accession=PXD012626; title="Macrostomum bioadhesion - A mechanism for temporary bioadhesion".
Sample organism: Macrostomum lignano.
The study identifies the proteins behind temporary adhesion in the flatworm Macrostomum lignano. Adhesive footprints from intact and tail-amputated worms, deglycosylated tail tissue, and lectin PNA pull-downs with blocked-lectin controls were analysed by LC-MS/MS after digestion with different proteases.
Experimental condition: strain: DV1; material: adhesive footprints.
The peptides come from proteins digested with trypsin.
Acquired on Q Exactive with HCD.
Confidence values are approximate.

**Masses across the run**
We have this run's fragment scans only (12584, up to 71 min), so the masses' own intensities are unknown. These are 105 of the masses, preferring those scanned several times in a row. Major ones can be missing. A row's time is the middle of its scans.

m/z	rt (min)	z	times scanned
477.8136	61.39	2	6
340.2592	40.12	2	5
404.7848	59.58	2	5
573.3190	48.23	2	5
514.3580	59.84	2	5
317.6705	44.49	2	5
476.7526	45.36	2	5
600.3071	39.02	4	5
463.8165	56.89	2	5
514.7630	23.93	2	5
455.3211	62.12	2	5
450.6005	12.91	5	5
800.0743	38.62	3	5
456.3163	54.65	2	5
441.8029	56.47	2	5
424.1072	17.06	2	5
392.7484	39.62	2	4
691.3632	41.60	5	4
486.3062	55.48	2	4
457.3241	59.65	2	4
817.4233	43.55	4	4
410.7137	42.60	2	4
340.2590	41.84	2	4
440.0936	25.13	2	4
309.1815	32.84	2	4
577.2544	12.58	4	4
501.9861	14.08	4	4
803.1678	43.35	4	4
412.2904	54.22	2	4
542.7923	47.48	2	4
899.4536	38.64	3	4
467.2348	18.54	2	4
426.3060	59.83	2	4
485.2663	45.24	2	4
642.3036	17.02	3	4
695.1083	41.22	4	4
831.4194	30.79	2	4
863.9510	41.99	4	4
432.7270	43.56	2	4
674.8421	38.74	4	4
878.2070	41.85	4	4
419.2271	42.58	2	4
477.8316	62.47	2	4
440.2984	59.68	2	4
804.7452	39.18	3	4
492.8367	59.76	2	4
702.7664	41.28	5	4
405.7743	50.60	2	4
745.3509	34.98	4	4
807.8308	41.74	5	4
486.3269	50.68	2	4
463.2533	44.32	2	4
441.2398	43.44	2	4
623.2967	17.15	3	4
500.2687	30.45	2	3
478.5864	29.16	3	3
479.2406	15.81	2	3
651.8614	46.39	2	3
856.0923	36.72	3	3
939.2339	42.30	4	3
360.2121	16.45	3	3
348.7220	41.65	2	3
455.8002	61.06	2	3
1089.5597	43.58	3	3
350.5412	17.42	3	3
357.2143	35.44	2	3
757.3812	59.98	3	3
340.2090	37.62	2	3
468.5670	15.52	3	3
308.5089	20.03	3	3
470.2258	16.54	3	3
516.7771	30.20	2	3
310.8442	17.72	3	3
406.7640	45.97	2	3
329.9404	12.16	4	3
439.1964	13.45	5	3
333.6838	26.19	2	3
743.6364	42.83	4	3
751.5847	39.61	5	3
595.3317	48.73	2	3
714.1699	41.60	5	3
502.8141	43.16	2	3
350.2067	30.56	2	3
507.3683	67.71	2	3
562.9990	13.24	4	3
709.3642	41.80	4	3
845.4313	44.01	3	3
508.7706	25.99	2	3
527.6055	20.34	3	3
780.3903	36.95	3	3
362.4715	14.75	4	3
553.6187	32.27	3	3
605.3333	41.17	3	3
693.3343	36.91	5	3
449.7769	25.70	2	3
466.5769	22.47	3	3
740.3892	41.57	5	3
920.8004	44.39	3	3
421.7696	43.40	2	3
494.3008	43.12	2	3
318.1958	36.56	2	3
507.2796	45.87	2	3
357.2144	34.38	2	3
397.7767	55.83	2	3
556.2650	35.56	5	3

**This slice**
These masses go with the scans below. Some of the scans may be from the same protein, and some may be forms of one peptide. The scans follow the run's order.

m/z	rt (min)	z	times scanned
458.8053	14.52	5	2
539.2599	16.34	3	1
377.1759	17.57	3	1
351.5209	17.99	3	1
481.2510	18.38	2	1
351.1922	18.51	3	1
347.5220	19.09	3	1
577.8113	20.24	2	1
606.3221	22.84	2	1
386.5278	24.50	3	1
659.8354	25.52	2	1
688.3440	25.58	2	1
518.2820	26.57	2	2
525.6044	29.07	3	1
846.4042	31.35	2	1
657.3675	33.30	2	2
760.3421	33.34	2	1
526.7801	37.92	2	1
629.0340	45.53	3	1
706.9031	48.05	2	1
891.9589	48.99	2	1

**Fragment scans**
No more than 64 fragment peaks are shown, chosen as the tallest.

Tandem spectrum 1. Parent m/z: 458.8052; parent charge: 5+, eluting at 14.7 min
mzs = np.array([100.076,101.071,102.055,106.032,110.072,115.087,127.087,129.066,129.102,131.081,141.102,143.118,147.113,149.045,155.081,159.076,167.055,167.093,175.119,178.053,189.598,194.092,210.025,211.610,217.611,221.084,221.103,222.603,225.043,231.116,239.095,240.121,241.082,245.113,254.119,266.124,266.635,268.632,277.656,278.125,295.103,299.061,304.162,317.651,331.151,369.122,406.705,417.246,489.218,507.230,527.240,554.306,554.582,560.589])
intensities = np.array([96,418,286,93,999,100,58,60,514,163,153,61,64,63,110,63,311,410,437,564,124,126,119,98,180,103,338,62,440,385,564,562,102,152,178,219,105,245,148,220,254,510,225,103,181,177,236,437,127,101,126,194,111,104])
Fragment annotation: no assignments
Best hit: unknown

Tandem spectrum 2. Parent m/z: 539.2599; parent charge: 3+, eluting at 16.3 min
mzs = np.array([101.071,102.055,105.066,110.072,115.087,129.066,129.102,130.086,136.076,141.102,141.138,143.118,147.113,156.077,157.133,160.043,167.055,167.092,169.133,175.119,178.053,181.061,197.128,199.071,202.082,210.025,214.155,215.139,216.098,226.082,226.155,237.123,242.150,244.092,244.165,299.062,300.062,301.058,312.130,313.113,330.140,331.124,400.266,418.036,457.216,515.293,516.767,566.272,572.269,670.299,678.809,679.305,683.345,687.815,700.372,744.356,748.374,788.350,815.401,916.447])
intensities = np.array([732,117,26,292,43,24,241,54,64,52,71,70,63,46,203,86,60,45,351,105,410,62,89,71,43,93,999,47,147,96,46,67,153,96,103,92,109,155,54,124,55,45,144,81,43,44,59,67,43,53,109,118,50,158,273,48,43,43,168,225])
Fragment annotation: 101.071 is a1 | 102.055 is Imm-E | 129.066 is b1 | 129.102 is y1-H2O | 130.086 is y1-NH3 | 147.113 is y1 | 202.082 is int(NS) | 214.155 is a2 | 216.098 is int(SQ) | 226.082 is int(EN-H2O) | 226.155 is y2-H2O | 242.150 is b2 | 244.092 is int(EN) | 244.165 is y2 | 312.130 is int(NSQ-H2O) | 313.113 is int(ENS-H2O) | 330.140 is int(NSQ) | 331.124 is int(ENS) | 400.266 is y3 | 457.216 is int(GQDR) | 515.293 is y4 | 566.272 is y10 2+ | 572.269 is b5 | 678.809 is y12-H2O 2+ | 679.305 is y12-NH3 2+ | 683.345 is y6-NH3 | 687.815 is y12 2+ | 700.372 is y6 | 744.356 is y13 2+ | 815.401 is y7 | 916.447 is y8
Best hit: [+57.0215]-AIENSQTDGQDRPK
Probability: 85%
Other possibilities: anything else - 15%

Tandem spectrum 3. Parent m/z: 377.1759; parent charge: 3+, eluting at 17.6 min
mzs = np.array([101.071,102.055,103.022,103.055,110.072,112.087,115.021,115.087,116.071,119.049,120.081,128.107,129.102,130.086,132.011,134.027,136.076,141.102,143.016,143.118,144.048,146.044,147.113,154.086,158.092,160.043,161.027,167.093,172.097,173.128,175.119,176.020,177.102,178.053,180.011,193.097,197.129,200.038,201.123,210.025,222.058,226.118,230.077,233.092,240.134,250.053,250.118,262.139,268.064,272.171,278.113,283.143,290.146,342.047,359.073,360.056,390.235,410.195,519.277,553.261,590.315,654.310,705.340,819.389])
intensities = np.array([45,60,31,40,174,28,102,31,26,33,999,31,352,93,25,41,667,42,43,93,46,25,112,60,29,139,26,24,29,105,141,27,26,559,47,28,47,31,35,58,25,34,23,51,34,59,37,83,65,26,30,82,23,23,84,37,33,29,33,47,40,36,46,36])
Fragment annotation: 102.055 is Imm-E | 120.081 is Imm-F | 129.102 is y1-H2O | 130.086 is y1-NH3 | 136.076 is Imm-Y | 147.113 is y1 | 230.077 is int(ND) | 250.118 is int(YN-CO) | 262.139 is y2 | 278.113 is int(YN) | 283.143 is a2 | 390.235 is y3 | 410.195 is y7 2+ | 519.277 is y4 | 590.315 is y5 | 705.340 is y6 | 819.389 is y7
Best hit: FYNDAEKDK
Probability: 99%

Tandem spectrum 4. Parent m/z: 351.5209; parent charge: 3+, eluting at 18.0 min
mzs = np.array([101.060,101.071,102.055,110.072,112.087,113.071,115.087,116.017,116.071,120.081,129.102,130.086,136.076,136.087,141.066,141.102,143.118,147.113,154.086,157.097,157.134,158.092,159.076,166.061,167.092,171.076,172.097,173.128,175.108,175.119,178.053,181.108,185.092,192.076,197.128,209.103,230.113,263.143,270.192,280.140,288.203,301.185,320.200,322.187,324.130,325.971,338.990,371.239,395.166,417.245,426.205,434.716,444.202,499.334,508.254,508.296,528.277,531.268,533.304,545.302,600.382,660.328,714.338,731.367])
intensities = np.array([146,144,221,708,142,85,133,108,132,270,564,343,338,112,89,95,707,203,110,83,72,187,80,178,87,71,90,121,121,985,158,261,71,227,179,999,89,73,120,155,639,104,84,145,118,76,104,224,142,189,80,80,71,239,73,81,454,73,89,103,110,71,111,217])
Fragment annotation: 101.071 is Imm-Q | 102.055 is Imm-E | 110.072 is Imm-H | 112.087 is Imm-R-NH3 | 157.134 is a2 | 158.092 is y1-NH3 | 175.119 is y1 | 270.192 is y2-H2O | 280.140 is int(AHA) | 288.203 is y2 | 322.187 is b3 | 324.130 is int(HAD) | 395.166 is int(AHAD) | 417.245 is y3 | 426.205 is y7-NH3 2+ | 434.716 is y7 2+ | 508.254 is b5 | 528.277 is y4-NH3 | 545.302 is y4 | 660.328 is y5 | 714.338 is y6-NH3 | 731.367 is y6
Best hit: LAHADQEIR
Probability: 99%

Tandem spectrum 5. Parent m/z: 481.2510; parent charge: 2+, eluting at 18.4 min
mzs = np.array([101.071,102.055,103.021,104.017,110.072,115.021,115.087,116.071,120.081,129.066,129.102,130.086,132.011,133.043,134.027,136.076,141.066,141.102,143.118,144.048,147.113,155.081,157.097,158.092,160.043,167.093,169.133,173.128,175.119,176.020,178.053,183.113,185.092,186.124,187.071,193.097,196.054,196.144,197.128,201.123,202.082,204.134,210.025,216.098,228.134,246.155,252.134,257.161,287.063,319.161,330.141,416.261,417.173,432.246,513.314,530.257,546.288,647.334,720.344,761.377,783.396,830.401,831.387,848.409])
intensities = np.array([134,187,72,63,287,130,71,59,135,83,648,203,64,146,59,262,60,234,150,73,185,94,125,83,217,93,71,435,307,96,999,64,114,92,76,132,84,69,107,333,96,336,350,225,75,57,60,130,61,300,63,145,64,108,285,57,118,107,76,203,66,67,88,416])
Fragment annotation: 129.102 is y1-H2O | 130.086 is y1-NH3 | 147.113 is y1 | 173.128 is a2 | 183.113 is b2-H2O | 186.124 is y2-H2O | 201.123 is b2 | 204.134 is y2 | 319.161 is y3 | 330.141 is int(NTN) | 417.173 is int(SNTN) | 432.246 is y4 | 530.257 is b5 | 546.288 is y5 | 647.334 is y6 | 761.377 is y7 | 830.401 is y8-H2O | 831.387 is y8-NH3 | 848.409 is y8
Best hit: ISNTNIDGK
Probability: 99%

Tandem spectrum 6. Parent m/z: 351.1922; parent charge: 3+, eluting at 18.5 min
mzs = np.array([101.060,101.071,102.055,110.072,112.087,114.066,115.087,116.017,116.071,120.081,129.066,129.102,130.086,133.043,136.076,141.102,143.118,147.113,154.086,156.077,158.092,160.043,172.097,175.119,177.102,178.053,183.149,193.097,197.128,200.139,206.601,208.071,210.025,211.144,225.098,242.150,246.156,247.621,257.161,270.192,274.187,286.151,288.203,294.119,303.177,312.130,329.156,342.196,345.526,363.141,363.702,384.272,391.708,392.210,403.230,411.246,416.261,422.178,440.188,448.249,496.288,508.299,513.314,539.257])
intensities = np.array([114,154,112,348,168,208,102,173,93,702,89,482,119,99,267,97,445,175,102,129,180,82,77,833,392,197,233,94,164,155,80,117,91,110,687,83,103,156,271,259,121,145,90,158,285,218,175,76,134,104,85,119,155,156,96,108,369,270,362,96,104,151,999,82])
Fragment annotation: 101.071 is Imm-Q | 110.072 is Imm-H | 112.087 is Imm-R-NH3 | 158.092 is y1-NH3 | 175.119 is y1 | 183.149 is int(PL-CO) | 197.128 is int(VP) | 211.144 is int(PL) | 225.098 is b2 | 242.150 is int(LQ) | 257.161 is y4 2+ | 286.151 is y2-NH3 | 294.119 is b3-H2O | 303.177 is y2 | 312.130 is b3 | 416.261 is y3 | 422.178 is b4-H2O | 440.188 is b4 | 496.288 is y4-NH3 | 513.314 is y4 | 539.257 is b5
Best hit: SHSQVPLQR
Probability: 99%

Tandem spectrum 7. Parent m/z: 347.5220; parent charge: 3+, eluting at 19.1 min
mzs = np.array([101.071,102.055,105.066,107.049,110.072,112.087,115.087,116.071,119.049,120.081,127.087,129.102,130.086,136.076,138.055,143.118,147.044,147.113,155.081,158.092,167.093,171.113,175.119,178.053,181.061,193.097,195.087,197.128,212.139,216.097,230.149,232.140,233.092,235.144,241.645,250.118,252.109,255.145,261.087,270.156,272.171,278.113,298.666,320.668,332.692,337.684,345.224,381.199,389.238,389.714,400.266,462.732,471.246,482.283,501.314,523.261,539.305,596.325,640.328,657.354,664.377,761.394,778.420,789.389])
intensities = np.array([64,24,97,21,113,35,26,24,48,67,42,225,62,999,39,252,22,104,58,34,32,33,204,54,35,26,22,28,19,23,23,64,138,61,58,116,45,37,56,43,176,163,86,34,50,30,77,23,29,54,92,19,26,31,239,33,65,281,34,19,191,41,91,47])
Fragment annotation: 112.087 is Imm-R-NH3 | 136.076 is Imm-Y | 158.092 is y1-NH3 | 175.119 is y1 | 212.139 is int(TK-H2O) | 230.149 is int(TK) | 235.144 is a2 | 250.118 is int(YN-CO) | 255.145 is y2-NH3 | 272.171 is y2 | 278.113 is int(YN) | 332.692 is y5 2+ | 381.199 is y6-NH3 2+ | 389.714 is y6 2+ | 400.266 is y3 | 462.732 is y7-NH3 2+ | 471.246 is y7 2+ | 501.314 is y4 | 664.377 is y5 | 761.394 is y6-NH3 | 778.420 is y6
Best hit: VYNYTKPR
Probability: 99%

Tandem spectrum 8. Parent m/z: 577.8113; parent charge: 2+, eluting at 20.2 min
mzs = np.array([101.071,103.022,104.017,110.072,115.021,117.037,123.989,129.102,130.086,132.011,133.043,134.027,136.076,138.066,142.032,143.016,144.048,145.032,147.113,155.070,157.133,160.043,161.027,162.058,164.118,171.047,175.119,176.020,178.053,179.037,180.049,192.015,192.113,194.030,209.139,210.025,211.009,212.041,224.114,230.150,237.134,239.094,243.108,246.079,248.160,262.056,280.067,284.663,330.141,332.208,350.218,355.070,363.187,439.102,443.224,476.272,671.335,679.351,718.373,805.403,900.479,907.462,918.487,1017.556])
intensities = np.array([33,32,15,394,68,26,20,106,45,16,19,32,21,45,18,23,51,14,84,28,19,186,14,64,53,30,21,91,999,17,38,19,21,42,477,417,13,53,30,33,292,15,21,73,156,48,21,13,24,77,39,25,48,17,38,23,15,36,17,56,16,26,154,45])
Fragment annotation: 101.071 is Imm-Q | 110.072 is Imm-H | 129.102 is y1-H2O | 130.086 is y1-NH3 | 147.113 is y1 | 209.139 is a2 | 230.150 is y2-H2O | 237.134 is b2 | 243.108 is int(NQ) | 248.160 is y2 | 330.141 is int(SNQ) | 332.208 is b3-H2O | 350.218 is b3 | 363.187 is y3 | 443.224 is int(ISNQ) | 476.272 is y4 | 679.351 is b6 | 718.373 is y6 | 805.403 is y7 | 900.479 is y8-H2O | 907.462 is b8 | 918.487 is y8 | 1017.556 is y9
Best hit: HVISNQLDTK
Probability: 99%

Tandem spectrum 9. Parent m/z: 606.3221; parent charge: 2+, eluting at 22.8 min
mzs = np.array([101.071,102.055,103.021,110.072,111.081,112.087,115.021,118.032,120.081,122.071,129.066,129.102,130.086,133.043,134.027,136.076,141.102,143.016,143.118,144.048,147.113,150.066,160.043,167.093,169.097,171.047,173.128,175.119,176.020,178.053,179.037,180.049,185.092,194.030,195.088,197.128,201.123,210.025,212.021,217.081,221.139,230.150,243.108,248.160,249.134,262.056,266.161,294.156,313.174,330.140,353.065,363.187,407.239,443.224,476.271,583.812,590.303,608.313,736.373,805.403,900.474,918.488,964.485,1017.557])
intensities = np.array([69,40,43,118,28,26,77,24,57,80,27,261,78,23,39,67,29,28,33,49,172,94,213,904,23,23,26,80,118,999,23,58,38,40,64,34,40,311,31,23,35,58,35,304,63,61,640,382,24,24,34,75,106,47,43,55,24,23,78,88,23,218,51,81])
Fragment annotation: 101.071 is Imm-Q | 110.072 is Imm-H | 129.102 is y1-H2O | 130.086 is y1-NH3 | 147.113 is y1 | 167.093 is a1 | 173.128 is int(IS-CO) | 201.123 is int(IS) | 217.081 is int(DT) | 230.150 is y2-H2O | 243.108 is int(NQ) | 248.160 is y2 | 266.161 is a2 | 294.156 is b2 | 330.140 is int(SNQ) | 363.187 is y3 | 407.239 is b3 | 443.224 is int(ISNQ) | 476.271 is y4 | 590.303 is b5-H2O | 608.313 is b5 | 736.373 is b6 | 805.403 is y7 | 900.474 is y8-H2O | 918.488 is y8 | 964.485 is b8 | 1017.557 is y9
Best hit: H[+57.0215]VISNQLDTK
Probability: 45%
Other possibilities: [+57.0215]-HVISNQLDTK - 45%
The peaks do not settle the modification site.

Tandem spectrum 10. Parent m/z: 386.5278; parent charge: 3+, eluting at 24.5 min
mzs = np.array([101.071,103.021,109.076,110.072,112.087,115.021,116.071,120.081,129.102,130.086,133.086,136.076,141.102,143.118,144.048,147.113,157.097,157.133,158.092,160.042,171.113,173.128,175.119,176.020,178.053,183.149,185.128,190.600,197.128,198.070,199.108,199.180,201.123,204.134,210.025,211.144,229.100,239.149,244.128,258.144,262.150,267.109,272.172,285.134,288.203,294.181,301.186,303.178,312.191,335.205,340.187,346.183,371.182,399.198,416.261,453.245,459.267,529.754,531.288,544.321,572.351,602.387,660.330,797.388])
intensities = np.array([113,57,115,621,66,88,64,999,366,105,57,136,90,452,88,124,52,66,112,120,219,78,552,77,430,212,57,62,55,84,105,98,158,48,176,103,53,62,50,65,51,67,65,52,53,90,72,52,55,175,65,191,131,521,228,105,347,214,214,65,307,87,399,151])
Fragment annotation: 101.071 is Imm-Q | 110.072 is Imm-H | 112.087 is Imm-R-NH3 | 120.081 is Imm-F | 129.102 is a2 | 157.097 is b2 | 158.092 is y1-NH3 | 175.119 is y1 | 267.109 is int(HE) | 285.134 is int(FH) | 303.178 is y2 | 399.198 is y6 2+ | 416.261 is y3 | 529.754 is y9 2+ | 531.288 is y4 | 660.330 is y5 | 797.388 is y6
Best hit: VGGFHEDLQR
Probability: 99%

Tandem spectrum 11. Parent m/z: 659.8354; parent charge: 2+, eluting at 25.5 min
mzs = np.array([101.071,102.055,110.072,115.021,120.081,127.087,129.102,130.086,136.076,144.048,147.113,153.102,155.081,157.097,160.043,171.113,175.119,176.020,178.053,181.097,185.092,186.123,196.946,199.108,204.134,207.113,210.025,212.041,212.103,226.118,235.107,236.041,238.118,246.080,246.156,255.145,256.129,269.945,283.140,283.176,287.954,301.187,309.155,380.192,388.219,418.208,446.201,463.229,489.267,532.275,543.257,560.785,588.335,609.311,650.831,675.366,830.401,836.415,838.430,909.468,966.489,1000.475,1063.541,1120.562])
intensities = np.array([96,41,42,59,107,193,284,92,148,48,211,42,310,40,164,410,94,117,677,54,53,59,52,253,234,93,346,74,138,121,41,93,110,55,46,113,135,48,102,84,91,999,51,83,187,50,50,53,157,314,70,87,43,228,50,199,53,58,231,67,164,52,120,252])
Fragment annotation: 127.087 is int(PG-CO) | 129.102 is y1-H2O | 130.086 is y1-NH3 | 136.076 is Imm-Y | 147.113 is y1 | 155.081 is int(PG) | 157.097 is int(SP-CO) | 171.113 is a2 | 181.097 is b2-H2O | 185.092 is int(SP) | 186.123 is y2-H2O | 199.108 is b2 | 204.134 is y2 | 207.113 is int(AY-CO) | 212.103 is int(GPG) | 226.118 is int(PGA) | 235.107 is int(AY) | 238.118 is b3-H2O | 256.129 is b3 | 283.140 is int(GPGA) | 283.176 is y3-H2O | 301.187 is y3 | 309.155 is int(PGPG) | 380.192 is int(PGPGA) | 388.219 is y4 | 463.229 is b6-H2O | 489.267 is y5 | 532.275 is y11 2+ | 543.257 is int(PGPGAY) | 560.785 is y12 2+ | 588.335 is y6 | 609.311 is y13 2+ | 650.831 is prec-H2O 2+ | 675.366 is y7 | 830.401 is b9 | 838.430 is y8 | 909.468 is y9 | 966.489 is y10 | 1000.475 is b11-H2O | 1063.541 is y11 | 1120.562 is y12
Best hit: TPGPGAYSVTSPGK
Probability: 99%

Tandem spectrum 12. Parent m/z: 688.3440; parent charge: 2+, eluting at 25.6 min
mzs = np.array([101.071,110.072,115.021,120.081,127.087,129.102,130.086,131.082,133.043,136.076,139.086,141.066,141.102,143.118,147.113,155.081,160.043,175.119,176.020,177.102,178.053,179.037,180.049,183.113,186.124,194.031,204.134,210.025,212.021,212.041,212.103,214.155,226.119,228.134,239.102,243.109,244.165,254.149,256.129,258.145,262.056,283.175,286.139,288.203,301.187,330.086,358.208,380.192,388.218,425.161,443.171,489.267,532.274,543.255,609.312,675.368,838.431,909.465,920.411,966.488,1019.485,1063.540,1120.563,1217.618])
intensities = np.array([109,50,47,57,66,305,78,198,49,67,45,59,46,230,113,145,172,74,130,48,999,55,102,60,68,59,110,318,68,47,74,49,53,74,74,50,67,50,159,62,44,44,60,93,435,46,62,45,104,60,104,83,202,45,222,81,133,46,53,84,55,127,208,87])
Against scan 11, the neutral mass is about 57.02 Da heavier. Recurring here: scan 11's y7, y8, y9, y10, y11, y11 2+, y12 and y13 2+. Moved by the same mass: scan 11's b2 to 256.129.
Fragment annotation: 129.102 is y1-H2O | 130.086 is y1-NH3 | 131.082 is a1 | 136.076 is Imm-Y | 147.113 is y1 | 186.124 is y2-H2O | 204.134 is y2 | 212.103 is int(GPG) | 226.119 is int(PGA) | 228.134 is a2 | 256.129 is b2 | 283.175 is y3-H2O | 286.139 is int(TSP) | 301.187 is y3 | 380.192 is int(PGPGA) | 388.218 is y4 | 489.267 is y5 | 532.274 is y11 2+ | 543.255 is int(PGPGAY) | 609.312 is y13 2+ | 675.368 is y7 | 838.431 is y8 | 909.465 is y9 | 966.488 is y10 | 1063.540 is y11 | 1120.563 is y12 | 1217.618 is y13
Best hit: [+57.0215]-TPGPGAYSVTSPGK
Probability: 75%
Other possibilities: anything else - 25%

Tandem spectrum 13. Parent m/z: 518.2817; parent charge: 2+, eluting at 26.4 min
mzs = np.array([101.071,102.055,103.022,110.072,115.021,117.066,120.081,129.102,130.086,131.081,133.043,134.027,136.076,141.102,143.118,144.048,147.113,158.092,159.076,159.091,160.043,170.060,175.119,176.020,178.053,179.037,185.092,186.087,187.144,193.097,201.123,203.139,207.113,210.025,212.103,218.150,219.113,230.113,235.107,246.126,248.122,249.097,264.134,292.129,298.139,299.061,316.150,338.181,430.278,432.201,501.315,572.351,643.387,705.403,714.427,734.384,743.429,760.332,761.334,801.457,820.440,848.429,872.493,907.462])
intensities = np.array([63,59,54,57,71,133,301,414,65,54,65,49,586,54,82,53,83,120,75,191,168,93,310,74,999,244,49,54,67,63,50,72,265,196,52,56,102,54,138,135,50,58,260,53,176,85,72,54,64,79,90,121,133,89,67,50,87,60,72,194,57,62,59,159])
Fragment annotation: 136.076 is Imm-Y | 158.092 is y1-NH3 | 175.119 is y1 | 207.113 is a2 | 212.103 is int(ASA-H2O) | 230.113 is int(ASA) | 235.107 is b2 | 430.278 is y4 | 501.315 is y5 | 572.351 is y6 | 643.387 is y7 | 714.427 is y8 | 801.457 is y9 | 872.493 is y10
Best hit: YASAAAAAALR
Probability: 99%

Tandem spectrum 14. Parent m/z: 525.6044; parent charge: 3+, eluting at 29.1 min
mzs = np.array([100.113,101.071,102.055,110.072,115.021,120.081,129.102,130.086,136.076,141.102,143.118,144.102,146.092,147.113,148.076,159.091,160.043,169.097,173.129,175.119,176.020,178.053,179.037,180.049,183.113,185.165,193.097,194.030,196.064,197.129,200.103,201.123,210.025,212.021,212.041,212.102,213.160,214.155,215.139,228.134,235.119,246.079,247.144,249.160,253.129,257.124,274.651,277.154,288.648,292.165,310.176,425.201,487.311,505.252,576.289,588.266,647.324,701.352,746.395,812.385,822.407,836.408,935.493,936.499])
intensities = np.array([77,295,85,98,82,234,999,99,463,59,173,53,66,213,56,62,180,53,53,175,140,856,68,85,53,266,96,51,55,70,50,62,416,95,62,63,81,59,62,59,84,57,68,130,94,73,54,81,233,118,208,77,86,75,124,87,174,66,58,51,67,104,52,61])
Fragment annotation: 101.071 is Imm-Q | 110.072 is Imm-H | 129.102 is y1-H2O | 130.086 is y1-NH3 | 136.076 is Imm-Y | 147.113 is y1 | 197.129 is b2 | 253.129 is b4 2+ | 257.124 is int(NAA) | 288.648 is b5 2+ | 292.165 is y2-H2O | 310.176 is y2 | 425.201 is y3 | 505.252 is b4 | 576.289 is b5 | 588.266 is y4 | 647.324 is b6 | 701.352 is y5 | 746.395 is b7 | 812.385 is y6-NH3
Best hit: VPH[+57.0215]NAAVQIYDYK
Probability: 50%
Other possibilities: [+57.0215]-VPHNAAVQIYDYK - 25%; anything else - 25%
The peaks do not settle the modification site.

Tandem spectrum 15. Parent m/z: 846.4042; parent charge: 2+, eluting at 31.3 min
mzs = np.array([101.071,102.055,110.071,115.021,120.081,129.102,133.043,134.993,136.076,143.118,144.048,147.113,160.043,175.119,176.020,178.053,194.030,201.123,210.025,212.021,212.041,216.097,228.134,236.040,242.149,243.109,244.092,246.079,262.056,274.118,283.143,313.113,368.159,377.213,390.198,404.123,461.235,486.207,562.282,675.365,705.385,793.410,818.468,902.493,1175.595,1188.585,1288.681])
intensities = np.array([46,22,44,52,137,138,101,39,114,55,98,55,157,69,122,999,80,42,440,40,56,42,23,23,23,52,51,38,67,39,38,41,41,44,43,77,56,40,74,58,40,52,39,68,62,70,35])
Fragment annotation: 101.071 is Imm-Q | 102.055 is Imm-E | 133.043 is Imm-C(cam) | 175.119 is y1 | 216.097 is a2 | 244.092 is b2 | 377.213 is y3 | 404.123 is b3 | 705.385 is y6 | 818.468 is y7 | 1175.595 is y10 | 1288.681 is y11
Best hit: NEC[+57.0215]IDNQINTITTR
Probability: 90%

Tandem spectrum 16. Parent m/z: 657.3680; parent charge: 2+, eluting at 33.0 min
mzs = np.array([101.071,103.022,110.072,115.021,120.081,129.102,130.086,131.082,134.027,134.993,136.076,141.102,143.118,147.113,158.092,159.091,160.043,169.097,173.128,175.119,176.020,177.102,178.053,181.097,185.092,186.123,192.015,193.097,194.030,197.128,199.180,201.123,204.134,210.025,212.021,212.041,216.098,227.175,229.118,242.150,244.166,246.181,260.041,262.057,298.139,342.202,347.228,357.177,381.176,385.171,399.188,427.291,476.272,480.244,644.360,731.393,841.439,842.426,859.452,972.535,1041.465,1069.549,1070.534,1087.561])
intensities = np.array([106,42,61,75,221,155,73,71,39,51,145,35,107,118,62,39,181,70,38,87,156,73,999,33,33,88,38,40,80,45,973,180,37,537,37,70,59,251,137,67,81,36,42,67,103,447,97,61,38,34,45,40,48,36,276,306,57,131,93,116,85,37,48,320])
Fragment annotation: 101.071 is Imm-Q | 129.102 is y1-H2O | 130.086 is y1-NH3 | 141.102 is int(PA-CO) | 147.113 is y1 | 169.097 is int(PA) | 173.128 is int(TV-CO) | 185.092 is int(SP) | 199.180 is a2 | 201.123 is int(TV) | 216.098 is int(QS) | 227.175 is b2 | 229.118 is int(ID) | 242.150 is int(LQ) | 246.181 is y2 | 298.139 is int(PAE) | 342.202 is b3 | 347.228 is y3 | 357.177 is int(DLQ) | 385.171 is int(SPAE) | 399.188 is int(PAET) | 476.272 is y4 | 644.360 is y6 | 731.393 is y7 | 841.439 is y8-H2O | 842.426 is y8-NH3 | 859.452 is y8 | 972.535 is y9 | 1069.549 is y10-H2O | 1070.534 is y10-NH3 | 1087.561 is y10
Best hit: LIDLQSPAETVK
Probability: 99%

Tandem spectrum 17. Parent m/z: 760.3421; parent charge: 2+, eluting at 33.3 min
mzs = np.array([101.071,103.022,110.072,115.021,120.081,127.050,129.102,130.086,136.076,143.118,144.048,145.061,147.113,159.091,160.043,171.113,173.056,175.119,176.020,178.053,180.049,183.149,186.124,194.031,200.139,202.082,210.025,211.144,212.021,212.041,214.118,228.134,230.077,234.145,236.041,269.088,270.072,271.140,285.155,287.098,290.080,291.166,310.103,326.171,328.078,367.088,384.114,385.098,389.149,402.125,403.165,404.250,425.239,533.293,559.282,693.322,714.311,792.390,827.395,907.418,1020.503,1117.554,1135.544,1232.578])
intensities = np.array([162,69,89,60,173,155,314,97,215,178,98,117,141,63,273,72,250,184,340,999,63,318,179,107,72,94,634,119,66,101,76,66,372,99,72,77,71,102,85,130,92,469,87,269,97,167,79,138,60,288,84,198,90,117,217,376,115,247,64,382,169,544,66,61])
Fragment annotation: 129.102 is y1-H2O | 130.086 is y1-NH3 | 145.061 is a2 | 147.113 is y1 | 173.056 is b2 | 234.145 is y2 | 269.088 is b3-H2O | 270.072 is b3-NH3 | 287.098 is b3 | 291.166 is y3 | 326.171 is int(DPL) | 384.114 is b4-H2O | 385.098 is b4-NH3 | 389.149 is int(VC[+57.0215]E) | 402.125 is b4 | 403.165 is int(C[+57.0215]EI) | 404.250 is y4 | 425.239 is int(PLDV) | 533.293 is y5 | 559.282 is y10 2+ | 693.322 is y6 | 714.311 is int(PLDVC[+57.0215]E) | 792.390 is y7 | 907.418 is y8 | 1020.503 is y9 | 1117.554 is y10 | 1232.578 is y11
Best hit: GDNDPLDVC[+57.0215]EIGSK isolated at M+1
Probability: 99%

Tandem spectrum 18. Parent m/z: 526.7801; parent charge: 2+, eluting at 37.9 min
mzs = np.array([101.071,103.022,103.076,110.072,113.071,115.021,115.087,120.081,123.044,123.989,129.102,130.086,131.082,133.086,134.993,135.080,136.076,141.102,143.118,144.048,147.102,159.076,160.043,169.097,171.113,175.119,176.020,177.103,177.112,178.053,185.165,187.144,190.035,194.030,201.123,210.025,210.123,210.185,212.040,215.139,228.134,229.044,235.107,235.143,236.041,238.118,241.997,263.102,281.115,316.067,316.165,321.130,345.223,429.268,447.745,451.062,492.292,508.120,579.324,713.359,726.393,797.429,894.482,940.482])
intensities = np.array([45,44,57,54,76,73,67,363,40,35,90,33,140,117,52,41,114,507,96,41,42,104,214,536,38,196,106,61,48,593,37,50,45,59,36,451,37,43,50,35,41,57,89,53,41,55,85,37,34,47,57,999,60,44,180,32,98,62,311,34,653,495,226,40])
Fragment annotation: 120.081 is Imm-F | 131.082 is a2 | 159.076 is b2 | 175.119 is y1 | 228.134 is a3 | 238.118 is b3-H2O | 316.165 is int(PAF) | 345.223 is y3 | 447.745 is y8 2+ | 492.292 is y4 | 579.324 is y5 | 726.393 is y6 | 797.429 is y7 | 894.482 is y8
Best hit: GTPAFSFGIR
Probability: 99%

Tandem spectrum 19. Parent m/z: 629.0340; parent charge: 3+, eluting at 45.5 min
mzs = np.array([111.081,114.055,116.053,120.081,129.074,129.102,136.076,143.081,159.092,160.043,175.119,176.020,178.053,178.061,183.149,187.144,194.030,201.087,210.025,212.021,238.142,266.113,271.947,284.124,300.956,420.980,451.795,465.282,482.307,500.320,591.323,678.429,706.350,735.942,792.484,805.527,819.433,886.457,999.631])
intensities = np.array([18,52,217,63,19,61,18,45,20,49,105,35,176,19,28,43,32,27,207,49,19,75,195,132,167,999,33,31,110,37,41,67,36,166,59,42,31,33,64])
Fragment annotation: 114.055 is b1 | 175.119 is y1 | 201.087 is b2 | 284.124 is b3-H2O | 451.795 is y8 2+ | 465.282 is y4-NH3 | 482.307 is y4 | 500.320 is y9 2+ | 678.429 is y12 2+ | 735.942 is y13 2+ | 792.484 is y14 2+ | 805.527 is y7 | 886.457 is b8 | 999.631 is y9
Best hit: [+42.0106]-ASTLDSIRPPPILPPLR
Probability: 99%

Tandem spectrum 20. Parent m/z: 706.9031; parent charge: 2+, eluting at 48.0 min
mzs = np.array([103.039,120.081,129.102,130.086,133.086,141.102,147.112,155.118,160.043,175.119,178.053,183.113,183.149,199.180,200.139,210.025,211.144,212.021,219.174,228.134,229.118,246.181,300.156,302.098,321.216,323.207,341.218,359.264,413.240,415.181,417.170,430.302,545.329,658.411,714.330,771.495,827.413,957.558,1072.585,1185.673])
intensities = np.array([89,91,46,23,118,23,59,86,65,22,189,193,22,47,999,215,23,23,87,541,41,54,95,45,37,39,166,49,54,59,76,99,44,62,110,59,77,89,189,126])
Fragment annotation: 129.102 is y1-H2O | 130.086 is y1-NH3 | 147.112 is y1 | 200.139 is a2 | 228.134 is b2 | 229.118 is int(ID) | 246.181 is y2 | 300.156 is int(GEI) | 302.098 is int(DGE) | 323.207 is b3-H2O | 341.218 is b3 | 359.264 is y3 | 413.240 is int(GEIL) | 415.181 is int(IDGE) | 430.302 is y4 | 545.329 is y5 | 658.411 is y6 | 771.495 is y7 | 957.558 is y9 | 1072.585 is y10 | 1185.673 is y11
Best hit: NLIDGEILDALVK
Probability: 99%

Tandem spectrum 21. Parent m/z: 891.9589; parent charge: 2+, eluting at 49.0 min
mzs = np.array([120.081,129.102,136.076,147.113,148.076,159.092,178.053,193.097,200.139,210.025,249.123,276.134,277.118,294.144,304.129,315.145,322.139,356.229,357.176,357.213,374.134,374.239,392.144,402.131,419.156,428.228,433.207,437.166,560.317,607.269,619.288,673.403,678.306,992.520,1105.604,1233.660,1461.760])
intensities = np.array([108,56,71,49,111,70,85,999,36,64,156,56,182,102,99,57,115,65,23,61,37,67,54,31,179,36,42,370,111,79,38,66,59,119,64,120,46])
Fragment annotation: 120.081 is Imm-F | 129.102 is y1-H2O | 136.076 is Imm-Y | 147.113 is y1 | 159.092 is Imm-W | 193.097 is a1 | 294.144 is a2 | 304.129 is b2-H2O | 315.145 is int(WQ) | 322.139 is b2 | 356.229 is y3-H2O | 357.176 is int(DIGA) | 357.213 is y3-NH3 | 374.239 is y3 | 419.156 is b3-H2O | 428.228 is int(LWQ) | 433.207 is int(IGFD) | 437.166 is b3 | 560.317 is y4 | 607.269 is b5 | 673.403 is y5 | 678.306 is b6 | 992.520 is y8 | 1105.604 is y9 | 1233.660 is y11 | 1461.760 is y13
Best hit: [+57.0215]-YTDIGAIGFDLWQVK
Probability: 70%
Other possibilities: anything else - 30%

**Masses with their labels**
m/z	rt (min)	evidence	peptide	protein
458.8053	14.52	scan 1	unassigned	-
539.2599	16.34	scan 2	[+57.0215]-AIENSQTDGQDRPK	Peptidyl-prolyl cis-trans isomerase (A0A1I8HYP9)
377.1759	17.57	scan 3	FYNDAEKDK	Calreticulin (A0A267FN87)
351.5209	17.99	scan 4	LAHADQEIR	Major vault protein (A0A1I8JD39)
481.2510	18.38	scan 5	ISNTNIDGK	Small ribosomal subunit protein uS13 (A0A1I8F228)
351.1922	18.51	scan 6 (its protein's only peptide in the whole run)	SHSQVPLQR	Large ribosomal subunit protein eL28 (A0A267DM88) (rests on one peptide)
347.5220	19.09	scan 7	VYNYTKPR	CN hydrolase domain-containing protein (A0A1I8IRY5)
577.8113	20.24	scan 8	HVISNQLDTK	Small ribosomal subunit protein uS13 (A0A1I8F228)
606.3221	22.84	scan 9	H[+57.0215]VISNQLDTK (site uncertain)	Small ribosomal subunit protein uS13 (A0A1I8F228)
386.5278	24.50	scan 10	VGGFHEDLQR	a variant or close relative of CN hydrolase domain-containing protein (A0A1I8IRY5)
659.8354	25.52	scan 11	TPGPGAYSVTSPGK	CN hydrolase domain-containing protein (A0A1I8IRY5)
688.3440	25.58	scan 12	[+57.0215]-TPGPGAYSVTSPGK (uncertain)	CN hydrolase domain-containing protein (A0A1I8IRY5), if the peptide is right
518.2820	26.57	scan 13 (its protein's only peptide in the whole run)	YASAAAAAALR	SPATA6 domain-containing protein (A0A1I8ILU5) (rests on one peptide)
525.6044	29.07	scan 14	VPH[+57.0215]NAAVQIYDYK (uncertain)	Major vault protein (A0A1I8JD39), if the peptide is right
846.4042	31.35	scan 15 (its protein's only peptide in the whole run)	NEC[+57.0215]IDNQINTITTR	VWFA domain-containing protein (A0A1I8GBA0) (rests on one peptide)
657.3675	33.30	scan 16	LIDLQSPAETVK	Small ribosomal subunit protein uS10 (A0A1I8I2Q5)
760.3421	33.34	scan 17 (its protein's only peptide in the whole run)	GDNDPLDVC[+57.0215]EIGSK isolated at M+1	Inorganic pyrophosphatase (A0A1I8G0H3) (rests on one peptide)
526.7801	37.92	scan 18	GTPAFSFGIR	a variant or close relative of CN hydrolase domain-containing protein (A0A1I8IRY5)
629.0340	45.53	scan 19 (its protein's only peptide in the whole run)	[+42.0106]-ASTLDSIRPPPILPPLR	Calmodulin (A0A1I8IWE3) (rests on one peptide)
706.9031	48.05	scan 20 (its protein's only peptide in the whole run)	NLIDGEILDALVK	Glucose-6-phosphate isomerase (A0A267GYV6) (rests on one peptide)
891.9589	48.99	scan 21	[+57.0215]-YTDIGAIGFDLWQVK (uncertain)	Calreticulin (A0A267FN87), if the peptide is right

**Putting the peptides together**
- Scans 5, 8 and 9: 2 peptides of Small ribosomal subunit protein uS13 (A0A1I8F228). These scans cover residues 15-23 and 94-103 of its 321 residues.
- Scans 7, 10, 11 and 18: 4 peptides of CN hydrolase domain-containing protein (A0A1I8IRY5) or of its close relatives. Scan 12 may belong here too.